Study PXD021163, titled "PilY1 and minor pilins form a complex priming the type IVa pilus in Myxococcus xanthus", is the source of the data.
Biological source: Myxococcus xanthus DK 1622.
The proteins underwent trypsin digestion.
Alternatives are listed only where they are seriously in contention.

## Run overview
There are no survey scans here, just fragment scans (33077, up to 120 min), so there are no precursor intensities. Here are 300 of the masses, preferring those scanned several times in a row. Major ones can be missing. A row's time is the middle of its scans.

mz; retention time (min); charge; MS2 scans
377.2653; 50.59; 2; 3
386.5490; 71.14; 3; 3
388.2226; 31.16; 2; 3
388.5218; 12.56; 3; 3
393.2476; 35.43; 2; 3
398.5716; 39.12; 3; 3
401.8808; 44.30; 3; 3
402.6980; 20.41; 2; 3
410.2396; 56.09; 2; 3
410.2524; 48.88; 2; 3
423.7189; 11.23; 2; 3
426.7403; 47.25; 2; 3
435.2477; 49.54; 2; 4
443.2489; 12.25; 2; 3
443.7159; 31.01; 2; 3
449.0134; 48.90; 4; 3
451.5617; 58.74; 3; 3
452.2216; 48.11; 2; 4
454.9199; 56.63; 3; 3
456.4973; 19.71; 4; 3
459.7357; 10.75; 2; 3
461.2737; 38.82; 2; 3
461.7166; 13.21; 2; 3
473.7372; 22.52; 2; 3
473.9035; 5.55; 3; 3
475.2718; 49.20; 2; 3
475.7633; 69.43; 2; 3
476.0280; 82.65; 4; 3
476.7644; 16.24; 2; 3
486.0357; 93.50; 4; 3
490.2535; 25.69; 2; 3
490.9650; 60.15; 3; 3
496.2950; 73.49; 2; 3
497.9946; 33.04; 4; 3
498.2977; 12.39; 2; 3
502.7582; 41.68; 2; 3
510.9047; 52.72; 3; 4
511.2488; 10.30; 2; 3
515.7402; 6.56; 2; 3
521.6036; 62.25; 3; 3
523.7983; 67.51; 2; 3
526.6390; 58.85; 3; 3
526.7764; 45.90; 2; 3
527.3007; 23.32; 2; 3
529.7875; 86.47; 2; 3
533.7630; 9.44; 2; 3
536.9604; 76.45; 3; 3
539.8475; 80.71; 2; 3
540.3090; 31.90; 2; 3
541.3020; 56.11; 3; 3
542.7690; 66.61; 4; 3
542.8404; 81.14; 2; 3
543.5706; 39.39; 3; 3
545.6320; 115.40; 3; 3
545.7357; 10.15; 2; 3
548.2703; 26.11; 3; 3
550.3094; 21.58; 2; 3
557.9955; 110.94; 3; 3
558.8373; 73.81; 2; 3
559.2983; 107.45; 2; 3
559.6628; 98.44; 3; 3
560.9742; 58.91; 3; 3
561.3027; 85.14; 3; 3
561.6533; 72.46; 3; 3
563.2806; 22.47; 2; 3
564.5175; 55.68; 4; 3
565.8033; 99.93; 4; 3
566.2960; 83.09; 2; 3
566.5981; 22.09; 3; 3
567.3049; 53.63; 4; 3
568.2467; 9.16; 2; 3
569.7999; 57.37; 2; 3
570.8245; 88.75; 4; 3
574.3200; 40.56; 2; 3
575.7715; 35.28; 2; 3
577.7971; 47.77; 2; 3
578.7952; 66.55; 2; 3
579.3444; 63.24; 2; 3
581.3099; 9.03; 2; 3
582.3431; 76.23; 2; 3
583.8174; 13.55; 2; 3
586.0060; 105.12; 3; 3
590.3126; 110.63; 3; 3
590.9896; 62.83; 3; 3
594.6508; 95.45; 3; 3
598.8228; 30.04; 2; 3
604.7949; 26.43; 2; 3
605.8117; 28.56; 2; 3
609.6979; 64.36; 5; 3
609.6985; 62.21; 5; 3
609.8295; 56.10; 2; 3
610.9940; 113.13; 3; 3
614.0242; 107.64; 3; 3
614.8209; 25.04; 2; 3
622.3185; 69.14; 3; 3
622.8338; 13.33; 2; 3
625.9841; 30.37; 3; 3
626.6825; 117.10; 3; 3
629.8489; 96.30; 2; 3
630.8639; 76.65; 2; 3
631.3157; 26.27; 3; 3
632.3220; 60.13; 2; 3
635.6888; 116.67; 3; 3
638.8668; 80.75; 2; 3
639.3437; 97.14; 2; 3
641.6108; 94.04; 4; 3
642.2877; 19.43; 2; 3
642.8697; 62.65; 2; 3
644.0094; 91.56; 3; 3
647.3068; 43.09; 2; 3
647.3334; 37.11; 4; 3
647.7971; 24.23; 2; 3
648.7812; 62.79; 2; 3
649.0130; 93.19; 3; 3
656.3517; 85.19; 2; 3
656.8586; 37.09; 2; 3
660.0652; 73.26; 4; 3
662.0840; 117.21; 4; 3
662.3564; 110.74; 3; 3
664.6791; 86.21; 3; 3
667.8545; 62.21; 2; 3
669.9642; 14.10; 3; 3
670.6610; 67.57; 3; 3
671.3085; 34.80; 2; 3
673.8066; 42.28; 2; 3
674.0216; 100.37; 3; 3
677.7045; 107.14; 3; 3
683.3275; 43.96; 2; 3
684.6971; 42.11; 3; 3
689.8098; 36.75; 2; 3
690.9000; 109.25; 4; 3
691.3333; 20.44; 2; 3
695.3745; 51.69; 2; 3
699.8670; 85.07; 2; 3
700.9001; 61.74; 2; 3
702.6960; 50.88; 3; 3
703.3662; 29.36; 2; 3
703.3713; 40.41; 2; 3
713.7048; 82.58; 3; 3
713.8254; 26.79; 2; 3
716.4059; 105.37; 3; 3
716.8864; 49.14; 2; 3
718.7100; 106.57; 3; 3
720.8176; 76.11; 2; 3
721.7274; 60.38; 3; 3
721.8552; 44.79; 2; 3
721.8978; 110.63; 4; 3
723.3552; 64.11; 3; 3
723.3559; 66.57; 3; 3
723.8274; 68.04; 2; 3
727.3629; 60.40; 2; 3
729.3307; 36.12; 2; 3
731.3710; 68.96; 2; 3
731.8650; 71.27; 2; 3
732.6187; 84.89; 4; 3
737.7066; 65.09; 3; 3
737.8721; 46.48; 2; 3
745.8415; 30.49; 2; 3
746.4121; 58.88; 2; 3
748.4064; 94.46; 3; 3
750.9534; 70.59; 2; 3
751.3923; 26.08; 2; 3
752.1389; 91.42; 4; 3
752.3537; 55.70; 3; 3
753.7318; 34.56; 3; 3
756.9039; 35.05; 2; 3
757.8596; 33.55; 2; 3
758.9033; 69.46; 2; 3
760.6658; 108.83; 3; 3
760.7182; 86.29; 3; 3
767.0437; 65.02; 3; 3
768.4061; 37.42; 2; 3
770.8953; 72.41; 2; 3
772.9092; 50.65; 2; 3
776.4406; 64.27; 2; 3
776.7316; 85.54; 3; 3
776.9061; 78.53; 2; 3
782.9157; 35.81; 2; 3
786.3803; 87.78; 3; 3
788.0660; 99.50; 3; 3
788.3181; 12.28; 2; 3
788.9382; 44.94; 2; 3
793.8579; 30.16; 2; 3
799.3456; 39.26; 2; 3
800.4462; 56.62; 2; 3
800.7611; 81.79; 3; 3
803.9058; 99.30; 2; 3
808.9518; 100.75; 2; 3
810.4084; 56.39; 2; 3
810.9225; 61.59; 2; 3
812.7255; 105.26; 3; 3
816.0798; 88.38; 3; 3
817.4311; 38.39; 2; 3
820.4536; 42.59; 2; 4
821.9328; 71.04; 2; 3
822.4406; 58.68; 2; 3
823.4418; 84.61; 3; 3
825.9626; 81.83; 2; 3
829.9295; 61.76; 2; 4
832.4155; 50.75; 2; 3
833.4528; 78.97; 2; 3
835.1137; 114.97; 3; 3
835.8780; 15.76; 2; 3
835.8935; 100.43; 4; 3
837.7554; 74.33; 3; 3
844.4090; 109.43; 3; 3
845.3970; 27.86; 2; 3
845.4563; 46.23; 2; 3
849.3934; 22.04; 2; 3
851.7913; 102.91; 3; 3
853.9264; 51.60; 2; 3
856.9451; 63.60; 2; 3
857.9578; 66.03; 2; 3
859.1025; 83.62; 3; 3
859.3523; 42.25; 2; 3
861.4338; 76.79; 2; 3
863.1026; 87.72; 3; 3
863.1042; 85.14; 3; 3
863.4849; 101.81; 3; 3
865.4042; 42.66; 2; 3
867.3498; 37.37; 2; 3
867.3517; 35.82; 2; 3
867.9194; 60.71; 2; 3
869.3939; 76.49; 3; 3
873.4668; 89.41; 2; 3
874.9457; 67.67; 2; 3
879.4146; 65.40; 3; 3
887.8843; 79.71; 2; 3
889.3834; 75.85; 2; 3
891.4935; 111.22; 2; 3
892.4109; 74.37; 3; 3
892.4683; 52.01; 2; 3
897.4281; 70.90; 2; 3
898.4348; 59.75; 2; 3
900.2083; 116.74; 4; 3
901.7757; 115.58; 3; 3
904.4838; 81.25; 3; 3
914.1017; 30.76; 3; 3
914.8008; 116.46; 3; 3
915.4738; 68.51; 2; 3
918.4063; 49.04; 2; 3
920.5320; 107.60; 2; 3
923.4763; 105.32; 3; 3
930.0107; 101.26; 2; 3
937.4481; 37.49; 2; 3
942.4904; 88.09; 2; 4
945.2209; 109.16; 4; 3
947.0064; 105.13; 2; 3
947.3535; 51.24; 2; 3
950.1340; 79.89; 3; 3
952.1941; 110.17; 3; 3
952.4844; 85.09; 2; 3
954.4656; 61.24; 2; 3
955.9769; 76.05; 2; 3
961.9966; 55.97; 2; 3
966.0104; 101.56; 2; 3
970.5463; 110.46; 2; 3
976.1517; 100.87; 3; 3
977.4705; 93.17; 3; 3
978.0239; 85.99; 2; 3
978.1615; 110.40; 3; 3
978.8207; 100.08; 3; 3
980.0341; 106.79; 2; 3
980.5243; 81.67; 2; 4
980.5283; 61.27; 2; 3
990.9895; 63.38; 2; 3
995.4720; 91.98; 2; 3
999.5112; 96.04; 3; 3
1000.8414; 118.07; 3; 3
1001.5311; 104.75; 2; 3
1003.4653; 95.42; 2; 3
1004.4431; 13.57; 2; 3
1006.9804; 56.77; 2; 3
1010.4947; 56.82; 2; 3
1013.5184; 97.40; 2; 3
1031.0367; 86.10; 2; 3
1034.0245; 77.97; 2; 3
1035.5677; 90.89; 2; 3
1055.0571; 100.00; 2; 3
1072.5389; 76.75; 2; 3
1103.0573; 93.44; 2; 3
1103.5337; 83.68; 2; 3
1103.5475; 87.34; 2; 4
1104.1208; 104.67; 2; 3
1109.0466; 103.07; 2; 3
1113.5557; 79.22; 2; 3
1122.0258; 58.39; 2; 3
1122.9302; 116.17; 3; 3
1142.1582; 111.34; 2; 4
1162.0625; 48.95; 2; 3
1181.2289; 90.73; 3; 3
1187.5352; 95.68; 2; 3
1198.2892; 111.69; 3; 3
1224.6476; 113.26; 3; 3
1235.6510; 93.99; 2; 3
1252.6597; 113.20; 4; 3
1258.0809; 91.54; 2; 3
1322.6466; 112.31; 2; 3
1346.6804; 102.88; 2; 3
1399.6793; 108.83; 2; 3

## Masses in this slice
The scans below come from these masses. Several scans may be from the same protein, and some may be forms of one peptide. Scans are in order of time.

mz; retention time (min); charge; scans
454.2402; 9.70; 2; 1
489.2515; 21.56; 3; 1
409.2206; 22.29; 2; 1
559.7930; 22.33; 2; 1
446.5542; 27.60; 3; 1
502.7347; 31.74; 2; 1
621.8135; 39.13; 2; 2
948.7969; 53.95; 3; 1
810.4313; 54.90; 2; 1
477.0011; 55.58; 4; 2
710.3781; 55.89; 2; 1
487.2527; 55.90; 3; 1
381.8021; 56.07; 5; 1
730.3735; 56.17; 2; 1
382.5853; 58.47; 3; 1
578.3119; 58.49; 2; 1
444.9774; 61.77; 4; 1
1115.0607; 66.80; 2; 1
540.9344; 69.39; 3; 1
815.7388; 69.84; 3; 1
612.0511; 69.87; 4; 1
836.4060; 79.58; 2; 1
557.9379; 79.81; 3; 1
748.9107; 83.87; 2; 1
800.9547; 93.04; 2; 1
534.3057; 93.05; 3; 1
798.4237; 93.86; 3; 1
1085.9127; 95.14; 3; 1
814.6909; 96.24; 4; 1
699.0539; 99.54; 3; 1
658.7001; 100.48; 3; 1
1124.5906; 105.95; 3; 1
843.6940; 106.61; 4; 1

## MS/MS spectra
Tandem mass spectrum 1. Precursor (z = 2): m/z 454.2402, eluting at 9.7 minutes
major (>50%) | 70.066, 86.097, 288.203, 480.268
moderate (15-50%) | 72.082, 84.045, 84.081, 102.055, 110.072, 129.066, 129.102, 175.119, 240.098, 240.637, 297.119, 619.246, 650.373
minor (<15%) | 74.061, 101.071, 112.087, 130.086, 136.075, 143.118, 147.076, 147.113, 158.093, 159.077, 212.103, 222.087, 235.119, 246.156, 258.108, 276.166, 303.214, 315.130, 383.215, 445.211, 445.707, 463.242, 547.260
Interpretation: EQGLPHAR - confident, 99%
Protein: Peptidase, M20 (Glutamate carboxypeptidase) family (MXAN_0543, Q1DEW1)
Peak annotations: [(70.066, "immonium P"), (84.045, "immonium E-H2O"), (86.097, "immonium L/I"), (101.071, "immonium Q"), (102.055, "a1"), (110.072, "immonium H"), (112.087, "immonium R-NH3"), (158.093, "y1-NH3"), (175.119, "y1"), (235.119, "int PH"), (240.098, "b2-H2O"), (240.637, "y4(2+)"), (246.156, "y2"), (258.108, "b2"), (297.119, "b3-H2O"), (315.130, "b3"), (383.215, "y3"), (463.242, "y4-NH3"), (480.268, "y4"), (650.373, "y6")]

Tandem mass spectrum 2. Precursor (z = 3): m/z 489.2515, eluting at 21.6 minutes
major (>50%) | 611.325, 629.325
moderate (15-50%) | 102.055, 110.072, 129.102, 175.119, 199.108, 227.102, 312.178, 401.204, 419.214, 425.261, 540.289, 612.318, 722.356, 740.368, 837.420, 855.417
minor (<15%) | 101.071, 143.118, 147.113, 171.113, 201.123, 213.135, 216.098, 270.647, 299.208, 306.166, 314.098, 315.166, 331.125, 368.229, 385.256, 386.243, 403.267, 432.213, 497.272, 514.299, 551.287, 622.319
Interpretation: KGLSQDPEADLHR - confident, 99%
Protein: DNA-binding response regulator (MXAN_5592, Q1D0U2)
Peak annotations: [(101.071, "immonium Q"), (102.055, "immonium E"), (110.072, "immonium H"), (143.118, "int GL-CO"), (171.113, "int GL"), (175.119, "y1"), (199.108, "int PE-CO"), (201.123, "int LS"), (213.135, "y3(2+)"), (216.098, "int SQ"), (227.102, "int PE"), (270.647, "y4(2+)"), (299.208, "b3"), (306.166, "y5(2+)"), (312.178, "y2"), (315.166, "b6(2+)"), (331.125, "int SQD"), (368.229, "b4-H2O"), (386.243, "b4"), (419.214, "y7(2+)"), (425.261, "y3"), (497.272, "b5-NH3"), (514.299, "b5"), (540.289, "y4"), (611.325, "y5"), (629.325, "b6"), (722.356, "y6-H2O"), (740.368, "y6"), (837.420, "y7"), (855.417, "b8")]

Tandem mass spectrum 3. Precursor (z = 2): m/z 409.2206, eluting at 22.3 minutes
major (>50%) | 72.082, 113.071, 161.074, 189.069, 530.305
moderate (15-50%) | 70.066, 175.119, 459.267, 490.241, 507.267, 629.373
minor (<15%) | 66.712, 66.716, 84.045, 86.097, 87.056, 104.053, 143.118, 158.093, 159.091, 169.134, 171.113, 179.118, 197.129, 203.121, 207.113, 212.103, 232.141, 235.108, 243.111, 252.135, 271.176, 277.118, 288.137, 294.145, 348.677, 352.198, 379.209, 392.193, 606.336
Interpretation: GMVAGNLR - confident, 99%
Protein: Peptidase, M20 (Glutamate carboxypeptidase) family (MXAN_0543, Q1DEW1)
Peak annotations: [(72.082, "immonium V"), (86.097, "immonium L/I"), (87.056, "immonium N"), (104.053, "immonium M"), (143.118, "int VA-CO"), (158.093, "y1-NH3"), (161.074, "a2"), (171.113, "int VA"), (175.119, "y1"), (189.069, "b2"), (271.176, "y2-NH3"), (288.137, "b3"), (459.267, "y4"), (530.305, "y5"), (629.373, "y6")]

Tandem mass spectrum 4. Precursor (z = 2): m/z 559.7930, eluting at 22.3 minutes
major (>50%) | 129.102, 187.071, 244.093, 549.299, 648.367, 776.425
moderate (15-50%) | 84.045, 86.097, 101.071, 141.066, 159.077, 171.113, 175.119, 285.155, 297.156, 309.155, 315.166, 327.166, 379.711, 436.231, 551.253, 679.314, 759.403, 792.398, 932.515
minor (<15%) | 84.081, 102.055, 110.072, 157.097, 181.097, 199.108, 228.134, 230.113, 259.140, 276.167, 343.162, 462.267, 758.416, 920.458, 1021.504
Interpretation: GEGVQVSSVTR - confident, 99%
Protein: FruA protein (fruA, Q1D7Q3)
Peak annotations: [(84.045, "immonium E-H2O"), (101.071, "immonium Q"), (102.055, "immonium E"), (129.102, "int GV-CO"), (157.097, "int GV"), (159.077, "a2"), (175.119, "y1"), (187.071, "b2"), (228.134, "int VQ"), (244.093, "b3"), (259.140, "y2-NH3"), (276.167, "y2"), (285.155, "int GVQ"), (315.166, "a4"), (343.162, "b4"), (379.711, "y7-H2O(2+)"), (462.267, "y4"), (549.299, "y5"), (648.367, "y6"), (758.416, "y7-H2O"), (759.403, "y7-NH3"), (776.425, "y7"), (932.515, "y9")]

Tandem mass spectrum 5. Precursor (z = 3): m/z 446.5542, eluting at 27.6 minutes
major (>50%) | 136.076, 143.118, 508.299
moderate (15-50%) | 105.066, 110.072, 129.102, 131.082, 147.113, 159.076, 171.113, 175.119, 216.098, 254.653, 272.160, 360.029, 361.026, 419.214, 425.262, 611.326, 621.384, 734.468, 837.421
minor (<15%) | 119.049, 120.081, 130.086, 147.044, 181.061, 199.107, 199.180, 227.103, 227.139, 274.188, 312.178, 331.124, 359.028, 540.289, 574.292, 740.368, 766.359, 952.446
Relative to scan 2, the neutral mass is about 128.09 Da lighter. Shared peaks include scan 2's y1, y2, y3, y4, y5, y6, y7 and y7(2+). Moved by the same mass: that scan's b3 to 171.113 (b2 here).
Interpretation: GLSQDPEADLHR - confident, 99%
Protein: DNA-binding response regulator (MXAN_5592, Q1D0U2)
Peak annotations: [(110.072, "immonium H"), (143.118, "a2"), (171.113, "b2"), (175.119, "y1"), (312.178, "y2"), (331.124, "int SQD"), (419.214, "y7(2+)"), (425.262, "y3"), (540.289, "y4"), (611.326, "y5"), (740.368, "y6"), (837.421, "y7"), (952.446, "y8")]
Further peaks fit a co-eluting peptide: SAILPHVR, 2+, precursor 446.77. Ions: b2 159.076, b3 272.160, y2 274.188, y4 508.299, y5 621.384, y6 734.468

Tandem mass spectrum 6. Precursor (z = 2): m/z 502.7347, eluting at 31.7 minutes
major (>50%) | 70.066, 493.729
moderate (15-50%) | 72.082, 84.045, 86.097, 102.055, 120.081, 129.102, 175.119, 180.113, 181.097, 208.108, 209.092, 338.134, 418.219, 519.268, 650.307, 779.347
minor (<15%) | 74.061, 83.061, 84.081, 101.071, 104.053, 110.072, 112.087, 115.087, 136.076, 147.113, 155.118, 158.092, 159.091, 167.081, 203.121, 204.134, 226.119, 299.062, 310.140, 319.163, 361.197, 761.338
Interpretation: QPEMTGWR - confident, 99%
Protein: Peptidase, M20 (Glutamate carboxypeptidase) family (MXAN_0543, Q1DEW1)
Peak annotations: [(70.066, "immonium P"), (74.061, "immonium T"), (84.045, "immonium E-H2O"), (101.071, "a1"), (102.055, "immonium E"), (104.053, "immonium M"), (112.087, "immonium R-NH3"), (158.092, "y1-NH3"), (159.091, "immonium W"), (175.119, "y1"), (208.108, "b2-H2O"), (209.092, "b2-NH3"), (226.119, "b2"), (338.134, "b3-NH3"), (361.197, "y2"), (418.219, "y3"), (493.729, "prec-H2O(2+)"), (519.268, "y4"), (650.307, "y5"), (761.338, "y6-H2O"), (779.347, "y6")]

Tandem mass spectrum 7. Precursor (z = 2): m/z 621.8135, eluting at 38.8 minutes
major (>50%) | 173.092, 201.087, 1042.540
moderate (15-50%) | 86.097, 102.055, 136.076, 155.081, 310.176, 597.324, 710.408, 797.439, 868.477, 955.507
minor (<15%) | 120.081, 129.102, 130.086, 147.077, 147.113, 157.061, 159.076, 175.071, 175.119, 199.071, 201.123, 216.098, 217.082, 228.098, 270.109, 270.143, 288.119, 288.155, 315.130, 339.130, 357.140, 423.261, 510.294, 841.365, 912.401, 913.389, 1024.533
Interpretation: AESSASISSLYK - confident, 99%
Protein: DNA-binding response regulator (MXAN_5592, Q1D0U2)
Peak annotations: [(86.097, "immonium L/I"), (102.055, "immonium E"), (129.102, "y1-H2O"), (130.086, "y1-NH3"), (136.076, "immonium Y"), (147.077, "int SS-CO"), (147.113, "y1"), (157.061, "int SS-H2O"), (159.076, "int SA"), (173.092, "a2"), (175.071, "int SS"), (199.071, "int ES-H2O"), (201.087, "b2"), (201.123, "int SI"), (217.082, "int ES"), (270.109, "b3-H2O"), (270.143, "int SIS-H2O"), (288.119, "b3"), (288.155, "int SIS"), (310.176, "y2"), (357.140, "b4-H2O"), (423.261, "y3"), (510.294, "y4"), (597.324, "y5"), (710.408, "y6"), (797.439, "y7"), (868.477, "y8"), (955.507, "y9"), (1024.533, "y10-H2O"), (1042.540, "y10")]

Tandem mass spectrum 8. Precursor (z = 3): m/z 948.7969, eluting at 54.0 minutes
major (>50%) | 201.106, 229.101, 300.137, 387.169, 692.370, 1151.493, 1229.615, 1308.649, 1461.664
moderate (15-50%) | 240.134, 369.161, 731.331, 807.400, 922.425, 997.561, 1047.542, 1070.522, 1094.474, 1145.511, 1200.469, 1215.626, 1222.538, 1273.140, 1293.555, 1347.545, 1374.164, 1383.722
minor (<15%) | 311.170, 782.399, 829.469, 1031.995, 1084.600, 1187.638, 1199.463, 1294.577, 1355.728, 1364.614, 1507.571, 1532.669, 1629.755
Interpretation: PMASPAARPPAPAPAPAAAGGDDDFQIER - fairly confident, 90%
Peak annotations: [(201.106, "a2"), (229.101, "b2"), (240.134, "int PAA"), (300.137, "b3"), (311.170, "int APAA"), (369.161, "b4-H2O"), (387.169, "b4"), (692.370, "y5"), (731.331, "y14(2+)"), (782.399, "b8"), (807.400, "y6"), (922.425, "y7"), (1031.995, "y21(2+)"), (1047.542, "b11"), (1094.474, "y9"), (1151.493, "y10"), (1187.638, "a13"), (1215.626, "b13"), (1222.538, "y11"), (1229.615, "y25(2+)"), (1273.140, "y26(2+)"), (1293.555, "y12"), (1308.649, "y27(2+)"), (1355.728, "a15"), (1364.614, "y13"), (1374.164, "y28(2+)"), (1383.722, "b15"), (1461.664, "y14"), (1629.755, "y16")]

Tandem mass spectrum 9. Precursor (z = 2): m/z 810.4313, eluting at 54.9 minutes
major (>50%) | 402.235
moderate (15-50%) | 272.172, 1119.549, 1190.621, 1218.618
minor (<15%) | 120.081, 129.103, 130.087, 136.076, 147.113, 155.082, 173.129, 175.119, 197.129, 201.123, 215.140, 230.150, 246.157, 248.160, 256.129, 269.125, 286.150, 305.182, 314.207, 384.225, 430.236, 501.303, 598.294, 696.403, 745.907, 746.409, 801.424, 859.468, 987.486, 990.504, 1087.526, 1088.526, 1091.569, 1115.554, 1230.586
Interpretation: ERTPVIYMEVPGTK - fairly confident, 90%
Protein: Peptidase, M20 (Glutamate carboxypeptidase) family (MXAN_0543, Q1DEW1)
Peak annotations: [(129.103, "y1-H2O"), (130.087, "y1-NH3"), (136.076, "immonium Y"), (147.113, "y1"), (155.082, "int PG"), (197.129, "int PV"), (230.150, "y2-H2O"), (248.160, "y2"), (256.129, "int PGT"), (269.125, "b2-NH3"), (286.150, "b2"), (305.182, "y3"), (384.225, "y4-H2O"), (402.235, "y4"), (430.236, "b7(2+)"), (501.303, "y5"), (696.403, "b6"), (745.907, "y13(2+)"), (746.409, "y13(2+) iso1"), (801.424, "prec-H2O(2+)"), (859.468, "b7"), (990.504, "b8"), (1119.549, "b9"), (1190.621, "a10"), (1218.618, "b10")]

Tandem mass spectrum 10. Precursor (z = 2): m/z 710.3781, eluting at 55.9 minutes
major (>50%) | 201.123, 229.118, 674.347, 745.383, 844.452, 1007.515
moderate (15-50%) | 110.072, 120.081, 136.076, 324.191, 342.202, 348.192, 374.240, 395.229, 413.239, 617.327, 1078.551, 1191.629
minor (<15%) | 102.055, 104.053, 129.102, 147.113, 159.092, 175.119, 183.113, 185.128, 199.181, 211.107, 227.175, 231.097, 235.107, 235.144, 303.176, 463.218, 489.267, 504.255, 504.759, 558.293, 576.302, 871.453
Interpretation: EVLAYVAGGADNLK - confident, 99%
Protein: FruA protein (fruA, Q1D7Q3)
Peak annotations: [(102.055, "a1"), (129.102, "y1-H2O"), (136.076, "immonium Y"), (147.113, "y1"), (185.128, "int LA"), (201.123, "a2"), (211.107, "b2-H2O"), (229.118, "b2"), (235.107, "int AY"), (324.191, "b3-H2O"), (342.202, "b3"), (348.192, "int LAY"), (374.240, "y3"), (395.229, "b4-H2O"), (413.239, "b4"), (489.267, "y4"), (558.293, "b5-H2O"), (576.302, "b5"), (617.327, "y6"), (674.347, "y7"), (745.383, "y8"), (844.452, "y9"), (1007.515, "y10"), (1078.551, "y11"), (1191.629, "y12")]

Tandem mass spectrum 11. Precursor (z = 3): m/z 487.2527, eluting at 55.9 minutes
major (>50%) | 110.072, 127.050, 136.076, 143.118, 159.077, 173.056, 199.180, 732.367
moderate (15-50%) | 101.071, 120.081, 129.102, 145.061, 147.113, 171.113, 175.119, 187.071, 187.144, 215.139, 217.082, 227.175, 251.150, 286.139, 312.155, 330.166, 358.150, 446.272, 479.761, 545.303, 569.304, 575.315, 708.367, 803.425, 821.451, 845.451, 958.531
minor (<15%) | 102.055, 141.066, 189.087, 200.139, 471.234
Interpretation: GDDTILLYGHLDK - confident, 99%
Protein: Peptidase, M20 (Glutamate carboxypeptidase) family (MXAN_0543, Q1DEW1)
Peak annotations: [(110.072, "immonium H"), (129.102, "y1-H2O"), (136.076, "immonium Y"), (145.061, "a2"), (147.113, "y1"), (173.056, "b2"), (312.155, "int DTI-H2O"), (330.166, "int DTI"), (358.150, "int YGH"), (471.234, "int LYGH"), (569.304, "y5"), (732.367, "y6"), (845.451, "y7"), (958.531, "y8")]
Further peaks fit a co-eluting peptide: GIDLEGLTR, 2+, precursor 487.27. Ions: b2 171.113, y1 175.119, b3 286.139, y4 446.272, y5 575.315, y7 803.425

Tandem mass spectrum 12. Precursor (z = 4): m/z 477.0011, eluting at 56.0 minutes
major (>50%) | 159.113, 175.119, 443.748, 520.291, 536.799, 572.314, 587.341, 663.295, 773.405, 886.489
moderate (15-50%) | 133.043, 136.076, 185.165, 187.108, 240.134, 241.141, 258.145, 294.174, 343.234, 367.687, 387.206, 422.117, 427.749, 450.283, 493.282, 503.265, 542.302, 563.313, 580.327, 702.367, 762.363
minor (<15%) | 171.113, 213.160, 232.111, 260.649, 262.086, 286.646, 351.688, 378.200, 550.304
Interpretation: KLTC(+57.02)C(+57.02)VASVIADHFKR - confident, 99%
Protein: Peptidase, M20 (Glutamate carboxypeptidase) family (MXAN_0543, Q1DEW1)
Peak annotations: [(133.043, "immonium C(cam)"), (159.113, "int SV-CO"), (171.113, "int VA"), (175.119, "y1"), (185.165, "int VI-CO"), (187.108, "int SV"), (213.160, "int VI"), (240.134, "int VAS-H2O"), (258.145, "int VAS"), (262.086, "int TC(+57.02)"), (294.174, "y4(2+)"), (343.234, "b3"), (351.688, "y5(2+)"), (378.200, "y6-H2O(2+)"), (387.206, "y6(2+)"), (422.117, "int TC(+57.02)C(+57.02)"), (443.748, "y7(2+)"), (450.283, "y3"), (493.282, "y8(2+)"), (503.265, "b4"), (536.799, "y9(2+)"), (563.313, "y10-H2O(2+)"), (572.314, "y10(2+)"), (587.341, "y4"), (663.295, "b5"), (702.367, "y5"), (762.363, "b6"), (773.405, "y6"), (886.489, "y7")]

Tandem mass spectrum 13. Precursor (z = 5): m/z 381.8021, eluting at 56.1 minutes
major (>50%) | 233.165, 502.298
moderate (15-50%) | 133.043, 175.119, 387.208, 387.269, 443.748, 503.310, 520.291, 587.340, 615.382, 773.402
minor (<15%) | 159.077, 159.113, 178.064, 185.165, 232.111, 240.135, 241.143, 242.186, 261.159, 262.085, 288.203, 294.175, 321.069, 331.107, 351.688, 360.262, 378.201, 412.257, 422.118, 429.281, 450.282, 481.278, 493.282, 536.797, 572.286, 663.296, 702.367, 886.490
Same neutral mass as scan 12, at another charge and at about the same time. Recurring here: scan 12's y5, y5(2+), y6, y6(2+), y7, y7(2+), y8(2+) and y9(2+).
Interpretation: KLTC(+57.02)C(+57.02)VASVIADHFKR - confident, 99%
Protein: Peptidase, M20 (Glutamate carboxypeptidase) family (MXAN_0543, Q1DEW1)
Peak annotations: [(133.043, "immonium C(cam)"), (175.119, "y1"), (242.186, "b2"), (294.175, "y4(2+)"), (351.688, "y5(2+)"), (378.201, "prec-H2O(5+)"), (387.208, "y6(2+)"), (422.118, "int TC(+57.02)C(+57.02)"), (443.748, "y7(2+)"), (450.282, "y3"), (493.282, "y8(2+)"), (536.797, "y9(2+)"), (587.340, "y4"), (663.296, "b5"), (702.367, "y5"), (773.402, "y6"), (886.490, "y7")]

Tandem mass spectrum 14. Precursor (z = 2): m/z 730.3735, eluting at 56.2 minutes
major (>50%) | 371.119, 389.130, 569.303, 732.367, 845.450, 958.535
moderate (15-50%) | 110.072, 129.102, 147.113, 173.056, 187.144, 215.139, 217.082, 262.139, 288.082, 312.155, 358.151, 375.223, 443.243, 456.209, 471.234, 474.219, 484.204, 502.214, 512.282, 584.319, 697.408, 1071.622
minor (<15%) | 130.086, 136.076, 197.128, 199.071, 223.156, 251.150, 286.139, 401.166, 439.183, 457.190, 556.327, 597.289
Same neutral mass as scan 11, in a different charge state and at about the same time. The peaks in common include scan 11's b2, y1, y5, y6, y7 and y8.
Interpretation: GDDTILLYGHLDK - confident, 99%
Protein: Peptidase, M20 (Glutamate carboxypeptidase) family (MXAN_0543, Q1DEW1)
Peak annotations: [(110.072, "immonium H"), (129.102, "y1-H2O"), (130.086, "y1-NH3"), (136.076, "immonium Y"), (147.113, "y1"), (173.056, "b2"), (187.144, "int TI-CO"), (197.128, "int TI-H2O"), (199.071, "int DT-H2O"), (215.139, "int TI"), (217.082, "int DT"), (223.156, "int HL-CO"), (251.150, "int HL"), (262.139, "y2"), (288.082, "b3"), (358.151, "int YGH"), (371.119, "b4-H2O"), (375.223, "y3"), (389.130, "b4"), (471.234, "int LYGH"), (474.219, "a5"), (484.204, "b5-H2O"), (502.214, "b5"), (512.282, "y4"), (569.303, "y5"), (597.289, "b6-H2O"), (732.367, "y6"), (845.450, "y7"), (958.535, "y8"), (1071.622, "y9")]

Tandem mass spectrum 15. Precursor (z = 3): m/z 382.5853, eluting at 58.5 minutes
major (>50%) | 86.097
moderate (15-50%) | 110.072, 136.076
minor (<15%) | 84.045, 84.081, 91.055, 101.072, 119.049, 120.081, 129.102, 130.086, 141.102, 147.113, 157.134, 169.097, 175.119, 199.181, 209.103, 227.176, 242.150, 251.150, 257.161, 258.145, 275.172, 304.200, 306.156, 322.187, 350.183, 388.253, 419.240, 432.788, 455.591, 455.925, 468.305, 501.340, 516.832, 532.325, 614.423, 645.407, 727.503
Interpretation: LPAHLLLLQK - confident, 99%
Protein: Uncharacterized protein (MXAN_4241, Q1D4K7)
Peak annotations: [(84.045, "immonium Q-NH3"), (84.081, "immonium K-NH3"), (86.097, "immonium L/I"), (101.072, "immonium Q"), (110.072, "immonium H"), (129.102, "y1-H2O"), (130.086, "y1-NH3"), (141.102, "int PA-CO"), (147.113, "y1"), (169.097, "int PA"), (199.181, "int LL-CO"), (209.103, "int AH"), (227.176, "int LL"), (242.150, "int LQ"), (251.150, "int HL"), (257.161, "y2-H2O"), (258.145, "y2-NH3"), (275.172, "y2"), (306.156, "int PAH"), (322.187, "int AHL"), (388.253, "y3"), (419.240, "b4"), (432.788, "y7(2+)"), (468.305, "y8(2+)"), (501.340, "y4"), (516.832, "y9(2+)"), (532.325, "b5"), (614.423, "y5"), (645.407, "b6"), (727.503, "y6")]

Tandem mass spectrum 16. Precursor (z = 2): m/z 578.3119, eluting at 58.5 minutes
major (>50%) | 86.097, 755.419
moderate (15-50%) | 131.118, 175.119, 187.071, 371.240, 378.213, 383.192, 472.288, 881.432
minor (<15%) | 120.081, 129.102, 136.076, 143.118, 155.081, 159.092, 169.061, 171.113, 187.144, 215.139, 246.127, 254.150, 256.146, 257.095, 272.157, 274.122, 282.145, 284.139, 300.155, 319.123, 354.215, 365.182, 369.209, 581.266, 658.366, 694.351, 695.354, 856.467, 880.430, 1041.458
Interpretation: EGLTPWTPVR - confident, 99%
Protein: Peptidase, M20 (Glutamate carboxypeptidase) family (MXAN_0543, Q1DEW1)
Peak annotations: [(86.097, "immonium L/I"), (143.118, "int GL-CO"), (159.092, "immonium W"), (169.061, "b2-H2O"), (171.113, "int GL"), (175.119, "y1"), (187.071, "b2"), (187.144, "int LT-CO"), (215.139, "int LT"), (256.146, "int PW-CO"), (272.157, "a3"), (282.145, "b3-H2O"), (284.139, "int PW"), (300.155, "b3"), (354.215, "y3-NH3"), (369.209, "y6-H2O(2+)"), (371.240, "y3"), (378.213, "y6(2+)"), (383.192, "b4-H2O"), (472.288, "y4"), (658.366, "y5"), (755.419, "y6"), (856.467, "y7")]

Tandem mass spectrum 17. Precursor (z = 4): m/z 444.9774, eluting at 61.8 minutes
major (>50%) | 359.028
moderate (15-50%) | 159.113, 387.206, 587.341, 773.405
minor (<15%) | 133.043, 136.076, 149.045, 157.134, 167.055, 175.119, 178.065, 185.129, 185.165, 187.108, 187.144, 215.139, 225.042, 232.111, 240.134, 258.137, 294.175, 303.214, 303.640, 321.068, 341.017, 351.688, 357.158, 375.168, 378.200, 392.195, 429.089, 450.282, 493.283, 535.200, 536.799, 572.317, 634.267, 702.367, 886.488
Against scan 13, the neutral mass is about 128.09 Da lighter. Recurring here: that scan's y4(2+), y5, y5(2+), y6, y6(2+), y7, y8(2+) and y9(2+). Shifted by that mass: scan 13's b5 to 535.200 (b4 here).
Interpretation: LTC(+57.02)C(+57.02)VASVIADHFKR - confident, 99%
Protein: Peptidase, M20 (Glutamate carboxypeptidase) family (MXAN_0543, Q1DEW1)
Peak annotations: [(133.043, "immonium C(cam)"), (157.134, "int IA-CO"), (159.113, "int SV-CO"), (175.119, "y1"), (185.129, "int IA"), (187.108, "int SV"), (187.144, "a2"), (215.139, "b2"), (294.175, "y4(2+)"), (303.214, "y2"), (321.068, "int C(+57.02)C(+57.02)"), (351.688, "y5(2+)"), (357.158, "b3-H2O"), (375.168, "b3"), (378.200, "y6-H2O(2+)"), (387.206, "y6(2+)"), (450.282, "y3"), (493.283, "y8(2+)"), (535.200, "b4"), (536.799, "y9(2+)"), (572.317, "y10(2+)"), (587.341, "y4"), (634.267, "b5"), (702.367, "y5"), (773.405, "y6"), (886.488, "y7")]

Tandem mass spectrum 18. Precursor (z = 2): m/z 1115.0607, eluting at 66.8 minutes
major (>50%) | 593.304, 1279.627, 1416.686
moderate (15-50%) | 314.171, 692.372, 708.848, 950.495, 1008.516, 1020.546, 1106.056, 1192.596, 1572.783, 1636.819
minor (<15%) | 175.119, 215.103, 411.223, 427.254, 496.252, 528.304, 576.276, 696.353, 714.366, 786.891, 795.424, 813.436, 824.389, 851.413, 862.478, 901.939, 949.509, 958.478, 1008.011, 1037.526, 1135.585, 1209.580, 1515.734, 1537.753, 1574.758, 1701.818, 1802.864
Interpretation: VDVLTEGVHSGDASGIVPSSFR - confident, 99%
Protein: Peptidase, M20 (Glutamate carboxypeptidase) family (MXAN_0543, Q1DEW1)
Peak annotations: [(175.119, "y1"), (215.103, "b2"), (314.171, "b3"), (427.254, "b4"), (496.252, "y4"), (528.304, "b5"), (576.276, "y5-NH3"), (593.304, "y5"), (692.372, "y6"), (696.353, "b7-H2O"), (708.848, "y14(2+)"), (714.366, "b7"), (786.891, "y16(2+)"), (795.424, "b8-H2O"), (813.436, "b8"), (851.413, "y17(2+)"), (862.478, "y8"), (901.939, "y18(2+)"), (949.509, "y9"), (950.495, "b9"), (958.478, "y19(2+)"), (1008.011, "y20(2+)"), (1008.516, "y20(2+) iso1"), (1020.546, "y10"), (1037.526, "b10"), (1106.056, "prec-H2O(2+)"), (1192.596, "y12"), (1209.580, "b12"), (1279.627, "y13"), (1416.686, "y14"), (1537.753, "b16"), (1572.783, "y16"), (1636.819, "b17"), (1701.818, "y17"), (1802.864, "y18")]

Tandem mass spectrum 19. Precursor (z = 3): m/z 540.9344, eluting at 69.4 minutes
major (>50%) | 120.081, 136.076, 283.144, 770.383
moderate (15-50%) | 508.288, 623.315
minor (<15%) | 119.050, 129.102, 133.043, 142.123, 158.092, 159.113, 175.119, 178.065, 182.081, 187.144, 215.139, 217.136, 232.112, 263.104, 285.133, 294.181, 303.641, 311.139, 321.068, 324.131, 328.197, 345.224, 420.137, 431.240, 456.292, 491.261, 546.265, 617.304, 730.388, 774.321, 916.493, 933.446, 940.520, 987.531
Against scan 17, this peptide measures about 156.10 Da lighter. The peaks in common include scan 17's b2. Moved by the same mass: that scan's y3 to 294.181 (y2 here), y4 to 431.240 (y3 here), y5 to 546.265 (y4 here), y6 to 617.304 (y5 here), y7 to 730.388 (y6 here).
Interpretation: LTC(+57.02)C(+57.02)VASVIADHFK - confident, 99%
Protein: Peptidase, M20 (Glutamate carboxypeptidase) family (MXAN_0543, Q1DEW1)
Peak annotations: [(120.081, "immonium F"), (129.102, "y1-H2O"), (133.043, "immonium C(cam)"), (187.144, "a2"), (215.139, "b2"), (294.181, "y2"), (324.131, "int ADH"), (420.137, "int C(+57.02)C(+57.02)V"), (431.240, "y3"), (546.265, "y4"), (617.304, "y5"), (730.388, "y6"), (774.321, "b7-H2O"), (916.493, "y8"), (987.531, "y9")]
Further peaks fit a co-eluting peptide: FYFDYGLR, 2+, precursor 540.76. Ions: y1 175.119, b2 311.139, y3 345.224, y4 508.288, y5 623.315, y6 770.383, y7 933.446

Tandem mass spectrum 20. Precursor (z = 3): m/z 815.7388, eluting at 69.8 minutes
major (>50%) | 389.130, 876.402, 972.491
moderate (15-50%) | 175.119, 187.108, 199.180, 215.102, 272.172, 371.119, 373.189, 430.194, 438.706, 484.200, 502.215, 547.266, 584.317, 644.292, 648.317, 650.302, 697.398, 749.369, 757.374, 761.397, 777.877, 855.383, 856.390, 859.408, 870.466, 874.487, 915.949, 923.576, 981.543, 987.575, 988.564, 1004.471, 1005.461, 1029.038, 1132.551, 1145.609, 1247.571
Relative to scan 14, the neutral mass is about 985.46 Da heavier. Recurring here: scan 14's b4 and b5. Shifted by that mass: that scan's y1 to 1132.551 (y9 here).
Interpretation: GDDTILLYGHLDKQPEMTGWR - fairly confident, 90%
Protein: Peptidase, M20 (Glutamate carboxypeptidase) family (MXAN_0543, Q1DEW1)
Peak annotations: [(175.119, "y1"), (371.119, "b4-H2O"), (389.130, "b4"), (430.194, "y7-NH3(2+)"), (438.706, "y7(2+)"), (484.200, "b5-H2O"), (502.215, "b5"), (648.317, "b12-H2O(2+)"), (650.302, "y5"), (749.369, "y12(2+)"), (777.877, "y13(2+)"), (859.408, "y14(2+)"), (876.402, "y7"), (915.949, "y15(2+)"), (972.491, "y16(2+)"), (1004.471, "y8"), (1029.038, "y17(2+)"), (1132.551, "y9"), (1247.571, "y10")]

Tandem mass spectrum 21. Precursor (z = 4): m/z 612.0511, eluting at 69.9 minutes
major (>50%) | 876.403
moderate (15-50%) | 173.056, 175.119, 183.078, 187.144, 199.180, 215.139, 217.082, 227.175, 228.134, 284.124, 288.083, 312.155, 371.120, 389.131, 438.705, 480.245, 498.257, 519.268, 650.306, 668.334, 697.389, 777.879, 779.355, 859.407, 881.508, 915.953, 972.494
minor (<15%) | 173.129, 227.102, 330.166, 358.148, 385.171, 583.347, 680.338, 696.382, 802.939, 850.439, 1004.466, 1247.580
The same neutral mass as scan 20, in a different charge state and at about the same time. Shared peaks include scan 20's y7, y7(2+), y8, y10, y13(2+), y14(2+), y15(2+) and y16(2+).
Interpretation: GDDTILLYGHLDKQPEMTGWR - confident, 99%
Protein: Peptidase, M20 (Glutamate carboxypeptidase) family (MXAN_0543, Q1DEW1)
Peak annotations: [(173.056, "b2"), (175.119, "y1"), (187.144, "int TI-CO"), (199.180, "int IL-CO"), (215.139, "int TI"), (217.082, "int DT"), (227.102, "int PE"), (227.175, "int IL"), (288.083, "b3"), (312.155, "int DTI-H2O"), (330.166, "int DTI"), (358.148, "int YGH"), (371.120, "b4-H2O"), (389.131, "b4"), (438.705, "y7(2+)"), (519.268, "y4"), (650.306, "y5"), (777.879, "y13(2+)"), (779.355, "y6"), (859.407, "y14(2+)"), (876.403, "y7"), (915.953, "y15(2+)"), (972.494, "y16(2+)"), (1004.466, "y8"), (1247.580, "y10")]

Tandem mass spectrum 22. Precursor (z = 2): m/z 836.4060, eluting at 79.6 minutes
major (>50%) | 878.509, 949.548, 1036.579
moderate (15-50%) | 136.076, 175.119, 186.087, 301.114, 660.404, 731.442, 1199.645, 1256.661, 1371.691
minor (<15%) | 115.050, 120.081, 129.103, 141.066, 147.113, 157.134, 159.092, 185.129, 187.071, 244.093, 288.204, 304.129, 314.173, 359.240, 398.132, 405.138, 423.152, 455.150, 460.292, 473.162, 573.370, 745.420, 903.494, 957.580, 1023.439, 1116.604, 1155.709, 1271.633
Interpretation: GGADDGYSAFASLTAIR - confident, 99%
Protein: Peptidase, M20 (Glutamate carboxypeptidase) family (MXAN_0543, Q1DEW1)
Peak annotations: [(115.050, "b2"), (120.081, "immonium F"), (136.076, "immonium Y"), (157.134, "int AI-CO"), (175.119, "y1"), (185.129, "int AI"), (186.087, "b3"), (187.071, "int AD"), (244.093, "int GAD"), (288.204, "y2"), (301.114, "b4"), (359.240, "y3"), (398.132, "b5-H2O"), (423.152, "int DGYS"), (455.150, "b6-H2O"), (460.292, "y4"), (473.162, "b6"), (573.370, "y5"), (660.404, "y6"), (731.442, "y7"), (878.509, "y8"), (949.548, "y9"), (1036.579, "y10"), (1199.645, "y11"), (1256.661, "y12"), (1371.691, "y13")]

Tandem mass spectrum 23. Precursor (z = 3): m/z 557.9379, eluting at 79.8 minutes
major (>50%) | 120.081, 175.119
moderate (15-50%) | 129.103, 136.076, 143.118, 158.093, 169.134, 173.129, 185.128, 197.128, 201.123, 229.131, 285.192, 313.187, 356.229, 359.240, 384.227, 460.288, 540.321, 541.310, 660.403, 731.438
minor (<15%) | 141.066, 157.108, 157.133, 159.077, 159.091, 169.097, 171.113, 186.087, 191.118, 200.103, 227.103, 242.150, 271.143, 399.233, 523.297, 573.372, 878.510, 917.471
Same neutral mass as scan 22, in a different charge state and at about the same time. Recurring here: that scan's b3, y1, y3, y4, y5, y6, y7 and y8.
Interpretation: GGADDGYSAFASLTAIR - confident, 99%
Protein: Peptidase, M20 (Glutamate carboxypeptidase) family (MXAN_0543, Q1DEW1)
Peak annotations: [(120.081, "immonium F"), (136.076, "immonium Y"), (141.066, "int SA-H2O"), (157.108, "y1-H2O"), (157.133, "int AI-CO"), (158.093, "a3"), (159.077, "int SA"), (173.129, "int SL-CO"), (175.119, "y1"), (185.128, "int AI"), (186.087, "b3"), (201.123, "int SL"), (359.240, "y3"), (460.288, "y4"), (573.372, "y5"), (660.403, "y6"), (731.438, "y7"), (878.510, "y8")]

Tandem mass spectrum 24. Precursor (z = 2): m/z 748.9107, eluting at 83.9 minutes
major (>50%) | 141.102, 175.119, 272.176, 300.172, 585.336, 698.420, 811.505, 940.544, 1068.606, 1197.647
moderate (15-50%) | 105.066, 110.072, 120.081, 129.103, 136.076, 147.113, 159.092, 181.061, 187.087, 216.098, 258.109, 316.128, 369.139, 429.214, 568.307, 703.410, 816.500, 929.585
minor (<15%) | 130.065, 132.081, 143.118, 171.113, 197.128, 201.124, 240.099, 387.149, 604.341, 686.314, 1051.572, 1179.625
Interpretation: IWEQEILPALER - confident, 99%
Protein: Peptidase, M20 (Glutamate carboxypeptidase) family (MXAN_0543, Q1DEW1)
Peak annotations: [(159.092, "immonium W"), (175.119, "y1"), (240.099, "int EQ-H2O"), (258.109, "int EQ"), (272.176, "a2"), (300.172, "b2"), (316.128, "int WE"), (369.139, "int EQE-H2O"), (387.149, "int EQE"), (429.214, "b3"), (568.307, "y5-NH3"), (585.336, "y5"), (686.314, "b5"), (698.420, "y6"), (811.505, "y7"), (940.544, "y8"), (1051.572, "y9-NH3"), (1068.606, "y9"), (1197.647, "y10")]

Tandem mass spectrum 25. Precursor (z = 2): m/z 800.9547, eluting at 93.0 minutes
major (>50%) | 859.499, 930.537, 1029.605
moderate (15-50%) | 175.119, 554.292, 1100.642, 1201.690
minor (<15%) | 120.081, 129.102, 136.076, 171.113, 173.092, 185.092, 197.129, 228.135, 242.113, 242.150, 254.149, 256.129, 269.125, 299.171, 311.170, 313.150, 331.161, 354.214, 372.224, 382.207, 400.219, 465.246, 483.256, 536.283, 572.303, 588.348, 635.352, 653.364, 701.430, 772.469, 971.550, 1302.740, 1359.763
Interpretation: AGLGTTAVASAINSLVR - confident, 99%
Protein: FruA protein (fruA, Q1D7Q3)
Peak annotations: [(171.113, "int GL"), (173.092, "int TA"), (175.119, "y1"), (228.135, "int IN"), (242.150, "b3"), (299.171, "b4"), (331.161, "int GTTA"), (372.224, "a5"), (382.207, "b5-H2O"), (400.219, "b5"), (483.256, "b6-H2O"), (554.292, "b7-H2O"), (572.303, "b7"), (588.348, "y5"), (653.364, "b8-H2O"), (701.430, "y6"), (772.469, "y7"), (859.499, "y8"), (930.537, "y9"), (1029.605, "y10"), (1100.642, "y11"), (1201.690, "y12"), (1302.740, "y13"), (1359.763, "y14")]

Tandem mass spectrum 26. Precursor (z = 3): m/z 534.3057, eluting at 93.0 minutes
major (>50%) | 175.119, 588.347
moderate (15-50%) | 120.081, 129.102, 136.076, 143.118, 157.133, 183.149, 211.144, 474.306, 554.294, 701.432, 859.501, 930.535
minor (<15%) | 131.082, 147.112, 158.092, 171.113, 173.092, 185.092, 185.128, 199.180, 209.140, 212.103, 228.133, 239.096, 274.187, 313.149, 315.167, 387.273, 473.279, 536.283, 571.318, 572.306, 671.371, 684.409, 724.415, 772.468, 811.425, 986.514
Same neutral mass as scan 25, in a different charge state and at about the same time. The peaks in common include that scan's b7, y1, y5, y6, y7, y8 and y9.
Interpretation: AGLGTTAVASAINSLVR - confident, 99%
Protein: FruA protein (fruA, Q1D7Q3)
Peak annotations: [(143.118, "int GL-CO"), (157.133, "int AI-CO"), (158.092, "y1-NH3"), (171.113, "int GL"), (173.092, "int TA"), (175.119, "y1"), (185.128, "int AI"), (228.133, "int IN"), (274.187, "y2"), (315.167, "int INS"), (387.273, "y3"), (474.306, "y4"), (554.294, "b7-H2O"), (571.318, "y5-NH3"), (572.306, "b7"), (588.347, "y5"), (671.371, "b8"), (684.409, "y6-NH3"), (701.432, "y6"), (772.468, "y7"), (811.425, "b10-H2O"), (859.501, "y8"), (930.535, "y9")]

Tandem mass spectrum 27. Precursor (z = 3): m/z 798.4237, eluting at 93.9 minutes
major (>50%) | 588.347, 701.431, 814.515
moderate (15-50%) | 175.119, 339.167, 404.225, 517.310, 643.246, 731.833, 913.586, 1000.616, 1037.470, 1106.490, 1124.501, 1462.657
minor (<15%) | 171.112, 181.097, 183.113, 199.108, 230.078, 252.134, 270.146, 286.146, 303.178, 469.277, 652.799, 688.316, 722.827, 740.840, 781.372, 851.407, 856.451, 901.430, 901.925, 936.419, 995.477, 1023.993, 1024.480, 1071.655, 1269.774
Interpretation: NDFEHPPVTSPTASVLLALTQR - confident, 99%
Protein: FruA protein (fruA, Q1D7Q3)
Peak annotations: [(171.112, "int PT-CO"), (175.119, "y1"), (181.097, "int PT-H2O"), (199.108, "int PT"), (230.078, "b2"), (252.134, "int PTA-H2O"), (270.146, "int PTA"), (303.178, "y2"), (404.225, "y3"), (517.310, "y4"), (588.347, "y5"), (643.246, "b5"), (652.799, "b12-H2O(2+)"), (688.316, "b13-H2O(2+)"), (701.431, "y6"), (731.833, "b14-H2O(2+)"), (740.840, "b14(2+)"), (781.372, "b15-H2O(2+)"), (814.515, "y7"), (913.586, "y8"), (936.419, "b8"), (1000.616, "y9"), (1037.470, "b9"), (1071.655, "y10"), (1106.490, "b10-H2O"), (1124.501, "b10"), (1462.657, "b14-H2O")]

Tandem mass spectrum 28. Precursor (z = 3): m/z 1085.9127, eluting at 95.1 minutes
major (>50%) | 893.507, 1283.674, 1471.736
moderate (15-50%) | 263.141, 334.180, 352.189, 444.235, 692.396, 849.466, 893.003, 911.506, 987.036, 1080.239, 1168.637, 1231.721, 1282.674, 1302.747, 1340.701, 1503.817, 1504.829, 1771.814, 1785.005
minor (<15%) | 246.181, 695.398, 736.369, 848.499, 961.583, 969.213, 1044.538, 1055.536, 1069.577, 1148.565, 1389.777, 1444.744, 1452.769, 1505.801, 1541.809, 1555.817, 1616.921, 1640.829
Interpretation: TWRPALSVTGVDGMPALNSAGNVLRPFTTVK - confident, 99%
Protein: Peptidase, M20 (Glutamate carboxypeptidase) family (MXAN_0543, Q1DEW1)
Peak annotations: [(246.181, "y2"), (444.235, "b3"), (692.396, "y6"), (695.398, "y13(2+)"), (736.369, "b14(2+)"), (848.499, "y7"), (893.003, "y17(2+)"), (893.507, "b8-H2O"), (911.506, "b8"), (961.583, "y8"), (987.036, "y19(2+)"), (1044.538, "y20(2+)"), (1069.577, "b10"), (1080.239, "prec-NH3(3+)"), (1168.637, "b11"), (1231.721, "y11"), (1282.674, "b25(2+)"), (1283.674, "b12"), (1302.747, "y12"), (1340.701, "b13"), (1389.777, "y13"), (1471.736, "b14"), (1503.817, "y14"), (1504.829, "y14 iso1"), (1505.801, "b29(2+)"), (1616.921, "y15"), (1785.005, "y17")]

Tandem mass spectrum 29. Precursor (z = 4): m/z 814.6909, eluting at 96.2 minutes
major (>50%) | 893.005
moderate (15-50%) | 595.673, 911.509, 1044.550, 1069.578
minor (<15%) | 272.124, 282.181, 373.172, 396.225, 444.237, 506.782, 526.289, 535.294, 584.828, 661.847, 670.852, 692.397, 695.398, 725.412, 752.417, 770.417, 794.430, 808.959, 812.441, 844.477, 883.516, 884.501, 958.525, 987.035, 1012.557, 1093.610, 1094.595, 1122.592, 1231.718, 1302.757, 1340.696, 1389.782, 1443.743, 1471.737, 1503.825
Same neutral mass as scan 28, at another charge. Shared peaks include scan 28's y11, y12, y13, y13(2+), y14, y17(2+), y19(2+) and y20(2+).
Interpretation: TWRPALSVTGVDGMPALNSAGNVLRPFTTVK - confident, 99%
Protein: Peptidase, M20 (Glutamate carboxypeptidase) family (MXAN_0543, Q1DEW1)
Peak annotations: [(272.124, "int GVD"), (282.181, "int PAL"), (373.172, "int TGVD"), (396.225, "int PALN"), (444.237, "b3"), (506.782, "b9(2+)"), (526.289, "b10-H2O(2+)"), (535.294, "b10(2+)"), (584.828, "b11(2+)"), (595.673, "y17(3+)"), (661.847, "b13-H2O(2+)"), (670.852, "b13(2+)"), (692.397, "y6"), (695.398, "y13(2+)"), (725.412, "b6"), (752.417, "y14(2+)"), (794.430, "b7-H2O"), (808.959, "y15(2+)"), (812.441, "b7"), (844.477, "y16(2+)"), (883.516, "a8"), (893.005, "y17(2+)"), (911.509, "b8"), (958.525, "y18(2+)"), (987.035, "y19(2+)"), (1012.557, "b9"), (1044.550, "y20(2+)"), (1069.578, "b10"), (1122.592, "y22(2+)"), (1231.718, "y11"), (1302.757, "y12"), (1340.696, "b13"), (1389.782, "y13"), (1443.743, "a14"), (1471.737, "b14"), (1503.825, "y14")]

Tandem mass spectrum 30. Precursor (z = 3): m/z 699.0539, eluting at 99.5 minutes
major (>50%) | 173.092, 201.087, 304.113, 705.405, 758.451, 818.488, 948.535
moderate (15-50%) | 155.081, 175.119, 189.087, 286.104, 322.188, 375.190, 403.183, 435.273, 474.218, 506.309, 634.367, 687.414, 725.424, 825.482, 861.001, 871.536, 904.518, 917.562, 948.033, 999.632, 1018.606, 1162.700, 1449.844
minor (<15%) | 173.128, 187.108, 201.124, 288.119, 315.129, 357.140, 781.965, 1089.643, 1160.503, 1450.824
Relative to scan 7, the neutral mass is about 852.53 Da heavier. The peaks in common include scan 7's b2 and b3. Shifted by that mass: scan 7's y1 to 999.632 (y9 here), y2 to 1162.700 (y10 here), y5 to 1449.844 (y13 here).
Interpretation: AESSASISSLYKIASALQLR - confident, 99%
Protein: DNA-binding response regulator (MXAN_5592, Q1D0U2)
Peak annotations: [(173.092, "a2"), (173.128, "int SI-CO"), (175.119, "y1"), (201.087, "b2"), (201.124, "int SI"), (288.119, "b3"), (357.140, "b4-H2O"), (375.190, "int SISS"), (687.414, "y6"), (725.424, "y13(2+)"), (758.451, "y7"), (781.965, "y14(2+)"), (825.482, "y15(2+)"), (861.001, "y16(2+)"), (871.536, "y8"), (904.518, "y17(2+)"), (948.033, "y18(2+)"), (948.535, "y18(2+) iso1"), (999.632, "y9"), (1162.700, "y10"), (1449.844, "y13")]
Further peaks fit a co-eluting peptide: TSDVAGDGTTTATVLAQAIFR, 3+, precursor 699.03. Ions: b2 189.087, b3 304.113, y2 322.188, b4 403.183, y3 435.273, b5 474.218, y4 506.309, y5 634.367, y6 705.405, y7 818.488, y8 917.562, y9 1018.606, y10 1089.643

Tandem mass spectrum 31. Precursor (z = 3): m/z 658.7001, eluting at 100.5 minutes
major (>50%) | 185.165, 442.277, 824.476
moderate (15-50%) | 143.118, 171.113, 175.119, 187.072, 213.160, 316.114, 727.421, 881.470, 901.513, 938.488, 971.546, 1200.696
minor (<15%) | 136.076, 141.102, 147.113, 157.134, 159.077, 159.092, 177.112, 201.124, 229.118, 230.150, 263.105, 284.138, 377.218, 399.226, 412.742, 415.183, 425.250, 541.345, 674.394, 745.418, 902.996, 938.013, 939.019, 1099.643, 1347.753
Interpretation: VLGEEVFTKFPWVPGIR - confident, 99%
Protein: Peptidase, M20 (Glutamate carboxypeptidase) family (MXAN_0543, Q1DEW1)
Peak annotations: [(143.118, "int LG-CO"), (159.077, "int GE-CO"), (159.092, "immonium W"), (171.113, "int LG"), (175.119, "y1"), (185.165, "a2"), (187.072, "int GE"), (201.124, "int EV-CO"), (213.160, "b2"), (229.118, "int EV"), (230.150, "int TK"), (284.138, "int PW"), (316.114, "int GEE"), (377.218, "int FTK"), (399.226, "b4"), (412.742, "y7(2+)"), (415.183, "int GEEV"), (425.250, "y4-NH3"), (442.277, "y4"), (541.345, "y5"), (727.421, "y6"), (824.476, "y7"), (881.470, "y15(2+)"), (938.013, "y16(2+)"), (971.546, "y8"), (1099.643, "y9"), (1200.696, "y10"), (1347.753, "y11")]

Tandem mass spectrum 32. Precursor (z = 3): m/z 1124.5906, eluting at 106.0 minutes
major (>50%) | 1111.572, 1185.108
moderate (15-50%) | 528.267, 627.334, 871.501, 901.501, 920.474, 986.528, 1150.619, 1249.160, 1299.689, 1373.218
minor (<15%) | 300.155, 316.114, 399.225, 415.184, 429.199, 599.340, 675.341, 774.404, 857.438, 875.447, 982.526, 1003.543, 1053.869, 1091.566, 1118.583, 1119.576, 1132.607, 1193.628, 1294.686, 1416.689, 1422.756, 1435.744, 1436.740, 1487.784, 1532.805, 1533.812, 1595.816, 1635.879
Interpretation: VLGEEVFTKFPWVPGIRPMSDDGAELVLNR - fairly confident, 90%
Protein: Peptidase, M20 (Glutamate carboxypeptidase) family (MXAN_0543, Q1DEW1)
Peak annotations: [(300.155, "int LGE"), (316.114, "int GEE"), (399.225, "b4"), (415.184, "int GEEV"), (429.199, "int LGEE"), (528.267, "b5"), (599.340, "a6"), (627.334, "b6"), (774.404, "b7"), (857.438, "b8-H2O"), (871.501, "y8"), (875.447, "b8"), (920.474, "y17(2+)"), (986.528, "y9"), (1003.543, "b9"), (1053.869, "y28(3+)"), (1091.566, "y29(3+)"), (1111.572, "y20(2+)"), (1118.583, "prec-H2O(3+)"), (1132.607, "b10-H2O"), (1150.619, "b10"), (1185.108, "y21(2+)"), (1193.628, "b21(2+)"), (1249.160, "y22(2+)"), (1299.689, "y23(2+)"), (1373.218, "y24(2+)"), (1416.689, "y13"), (1422.756, "y25(2+)"), (1532.805, "b13"), (1533.812, "b13 iso1")]

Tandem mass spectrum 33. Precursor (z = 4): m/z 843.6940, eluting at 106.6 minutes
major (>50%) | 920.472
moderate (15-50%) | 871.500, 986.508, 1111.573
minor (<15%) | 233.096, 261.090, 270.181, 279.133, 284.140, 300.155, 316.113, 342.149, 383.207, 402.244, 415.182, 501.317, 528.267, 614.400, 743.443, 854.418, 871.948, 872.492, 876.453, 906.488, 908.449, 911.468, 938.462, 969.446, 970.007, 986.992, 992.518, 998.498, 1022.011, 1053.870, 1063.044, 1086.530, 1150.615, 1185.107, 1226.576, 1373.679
The same neutral mass as scan 32, in a different charge state. Recurring here: that scan's b5, b10, y8, y17(2+), y20(2+), y21(2+) and y28(3+).
Interpretation: VLGEEVFTKFPWVPGIRPMSDDGAELVLNR - confident, 99%
Protein: Peptidase, M20 (Glutamate carboxypeptidase) family (MXAN_0543, Q1DEW1)
Peak annotations: [(270.181, "b3"), (284.140, "int PW"), (300.155, "int LGE"), (316.113, "int GEE"), (383.207, "int PWV"), (402.244, "y3"), (415.182, "int GEEV"), (501.317, "y4"), (528.267, "b5"), (614.400, "y5"), (743.443, "y6"), (871.500, "y8"), (871.948, "y16(2+)"), (911.468, "y17-H2O(2+)"), (920.472, "y17(2+)"), (970.007, "y18(2+)"), (1053.870, "y28(3+)"), (1063.044, "y19(2+)"), (1111.573, "y20(2+)"), (1150.615, "b10"), (1185.107, "y21(2+)")]

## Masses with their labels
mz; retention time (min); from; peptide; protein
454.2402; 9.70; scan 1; EQGLPHAR; Peptidase, M20 (Glutamate carboxypeptidase) family (Q1DEW1)
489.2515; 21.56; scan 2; KGLSQDPEADLHR; DNA-binding response regulator (Q1D0U2)
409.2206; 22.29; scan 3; GMVAGNLR; Peptidase, M20 (Glutamate carboxypeptidase) family (Q1DEW1)
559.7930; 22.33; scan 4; GEGVQVSSVTR; fruA
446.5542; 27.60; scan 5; GLSQDPEADLHR; DNA-binding response regulator (Q1D0U2)
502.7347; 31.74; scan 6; QPEMTGWR; Peptidase, M20 (Glutamate carboxypeptidase) family (Q1DEW1)
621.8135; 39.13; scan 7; AESSASISSLYK; DNA-binding response regulator (Q1D0U2)
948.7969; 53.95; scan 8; PMASPAARPPAPAPAPAAAGGDDDFQIER; -
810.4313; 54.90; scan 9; ERTPVIYMEVPGTK; Peptidase, M20 (Glutamate carboxypeptidase) family (Q1DEW1)
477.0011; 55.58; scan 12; KLTC(+57.02)C(+57.02)VASVIADHFKR; Peptidase, M20 (Glutamate carboxypeptidase) family (Q1DEW1)
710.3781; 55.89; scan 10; EVLAYVAGGADNLK; fruA
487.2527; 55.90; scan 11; GDDTILLYGHLDK; Peptidase, M20 (Glutamate carboxypeptidase) family (Q1DEW1)
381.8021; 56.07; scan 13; KLTC(+57.02)C(+57.02)VASVIADHFKR; Peptidase, M20 (Glutamate carboxypeptidase) family (Q1DEW1)
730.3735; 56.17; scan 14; GDDTILLYGHLDK; Peptidase, M20 (Glutamate carboxypeptidase) family (Q1DEW1)
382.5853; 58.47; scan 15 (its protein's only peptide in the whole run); LPAHLLLLQK; Uncharacterized protein (Q1D4K7) (rests on one peptide)
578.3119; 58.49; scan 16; EGLTPWTPVR; Peptidase, M20 (Glutamate carboxypeptidase) family (Q1DEW1)
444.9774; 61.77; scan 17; LTC(+57.02)C(+57.02)VASVIADHFKR; Peptidase, M20 (Glutamate carboxypeptidase) family (Q1DEW1)
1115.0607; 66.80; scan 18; VDVLTEGVHSGDASGIVPSSFR; Peptidase, M20 (Glutamate carboxypeptidase) family (Q1DEW1)
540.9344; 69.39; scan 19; LTC(+57.02)C(+57.02)VASVIADHFK; Peptidase, M20 (Glutamate carboxypeptidase) family (Q1DEW1)
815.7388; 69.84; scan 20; GDDTILLYGHLDKQPEMTGWR; Peptidase, M20 (Glutamate carboxypeptidase) family (Q1DEW1)
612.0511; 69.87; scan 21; GDDTILLYGHLDKQPEMTGWR; Peptidase, M20 (Glutamate carboxypeptidase) family (Q1DEW1)
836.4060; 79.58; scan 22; GGADDGYSAFASLTAIR; Peptidase, M20 (Glutamate carboxypeptidase) family (Q1DEW1)
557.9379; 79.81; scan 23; GGADDGYSAFASLTAIR; Peptidase, M20 (Glutamate carboxypeptidase) family (Q1DEW1)
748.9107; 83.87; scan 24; IWEQEILPALER; Peptidase, M20 (Glutamate carboxypeptidase) family (Q1DEW1)
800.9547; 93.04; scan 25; AGLGTTAVASAINSLVR; fruA
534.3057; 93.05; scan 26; AGLGTTAVASAINSLVR; fruA
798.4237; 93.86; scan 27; NDFEHPPVTSPTASVLLALTQR; fruA
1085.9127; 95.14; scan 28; TWRPALSVTGVDGMPALNSAGNVLRPFTTVK; Peptidase, M20 (Glutamate carboxypeptidase) family (Q1DEW1)
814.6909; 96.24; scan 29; TWRPALSVTGVDGMPALNSAGNVLRPFTTVK; Peptidase, M20 (Glutamate carboxypeptidase) family (Q1DEW1)
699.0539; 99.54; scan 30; AESSASISSLYKIASALQLR; DNA-binding response regulator (Q1D0U2)
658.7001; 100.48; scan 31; VLGEEVFTKFPWVPGIR; Peptidase, M20 (Glutamate carboxypeptidase) family (Q1DEW1)
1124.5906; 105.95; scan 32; VLGEEVFTKFPWVPGIRPMSDDGAELVLNR; Peptidase, M20 (Glutamate carboxypeptidase) family (Q1DEW1)
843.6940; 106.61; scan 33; VLGEEVFTKFPWVPGIRPMSDDGAELVLNR; Peptidase, M20 (Glutamate carboxypeptidase) family (Q1DEW1)

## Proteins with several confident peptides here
- Scans 1, 3, 6, 9, 11, 12, 13, 14, 16, 17, 18, 19, 20, 21, 22, 23, 24, 28, 29, 31, 32 and 33: 16 peptides of Peptidase, M20 (Glutamate carboxypeptidase) family (MXAN_0543, Q1DEW1). These scans cover residues 63-74, 130-174, 183-199, 203-210, 264-293, 333-393 and 511-526 of its 526 residues.
- Scans 2, 5, 7 and 30: 4 peptides of DNA-binding response regulator (MXAN_5592, Q1D0U2). These scans cover residues 146-158 and 195-214 of its 222 residues.
- Scans 4, 10, 25, 26 and 27: 4 peptides of FruA protein (fruA, Q1D7Q3). These scans cover residues 29-39, 118-134, 146-167 and 170-183 of its 229 residues.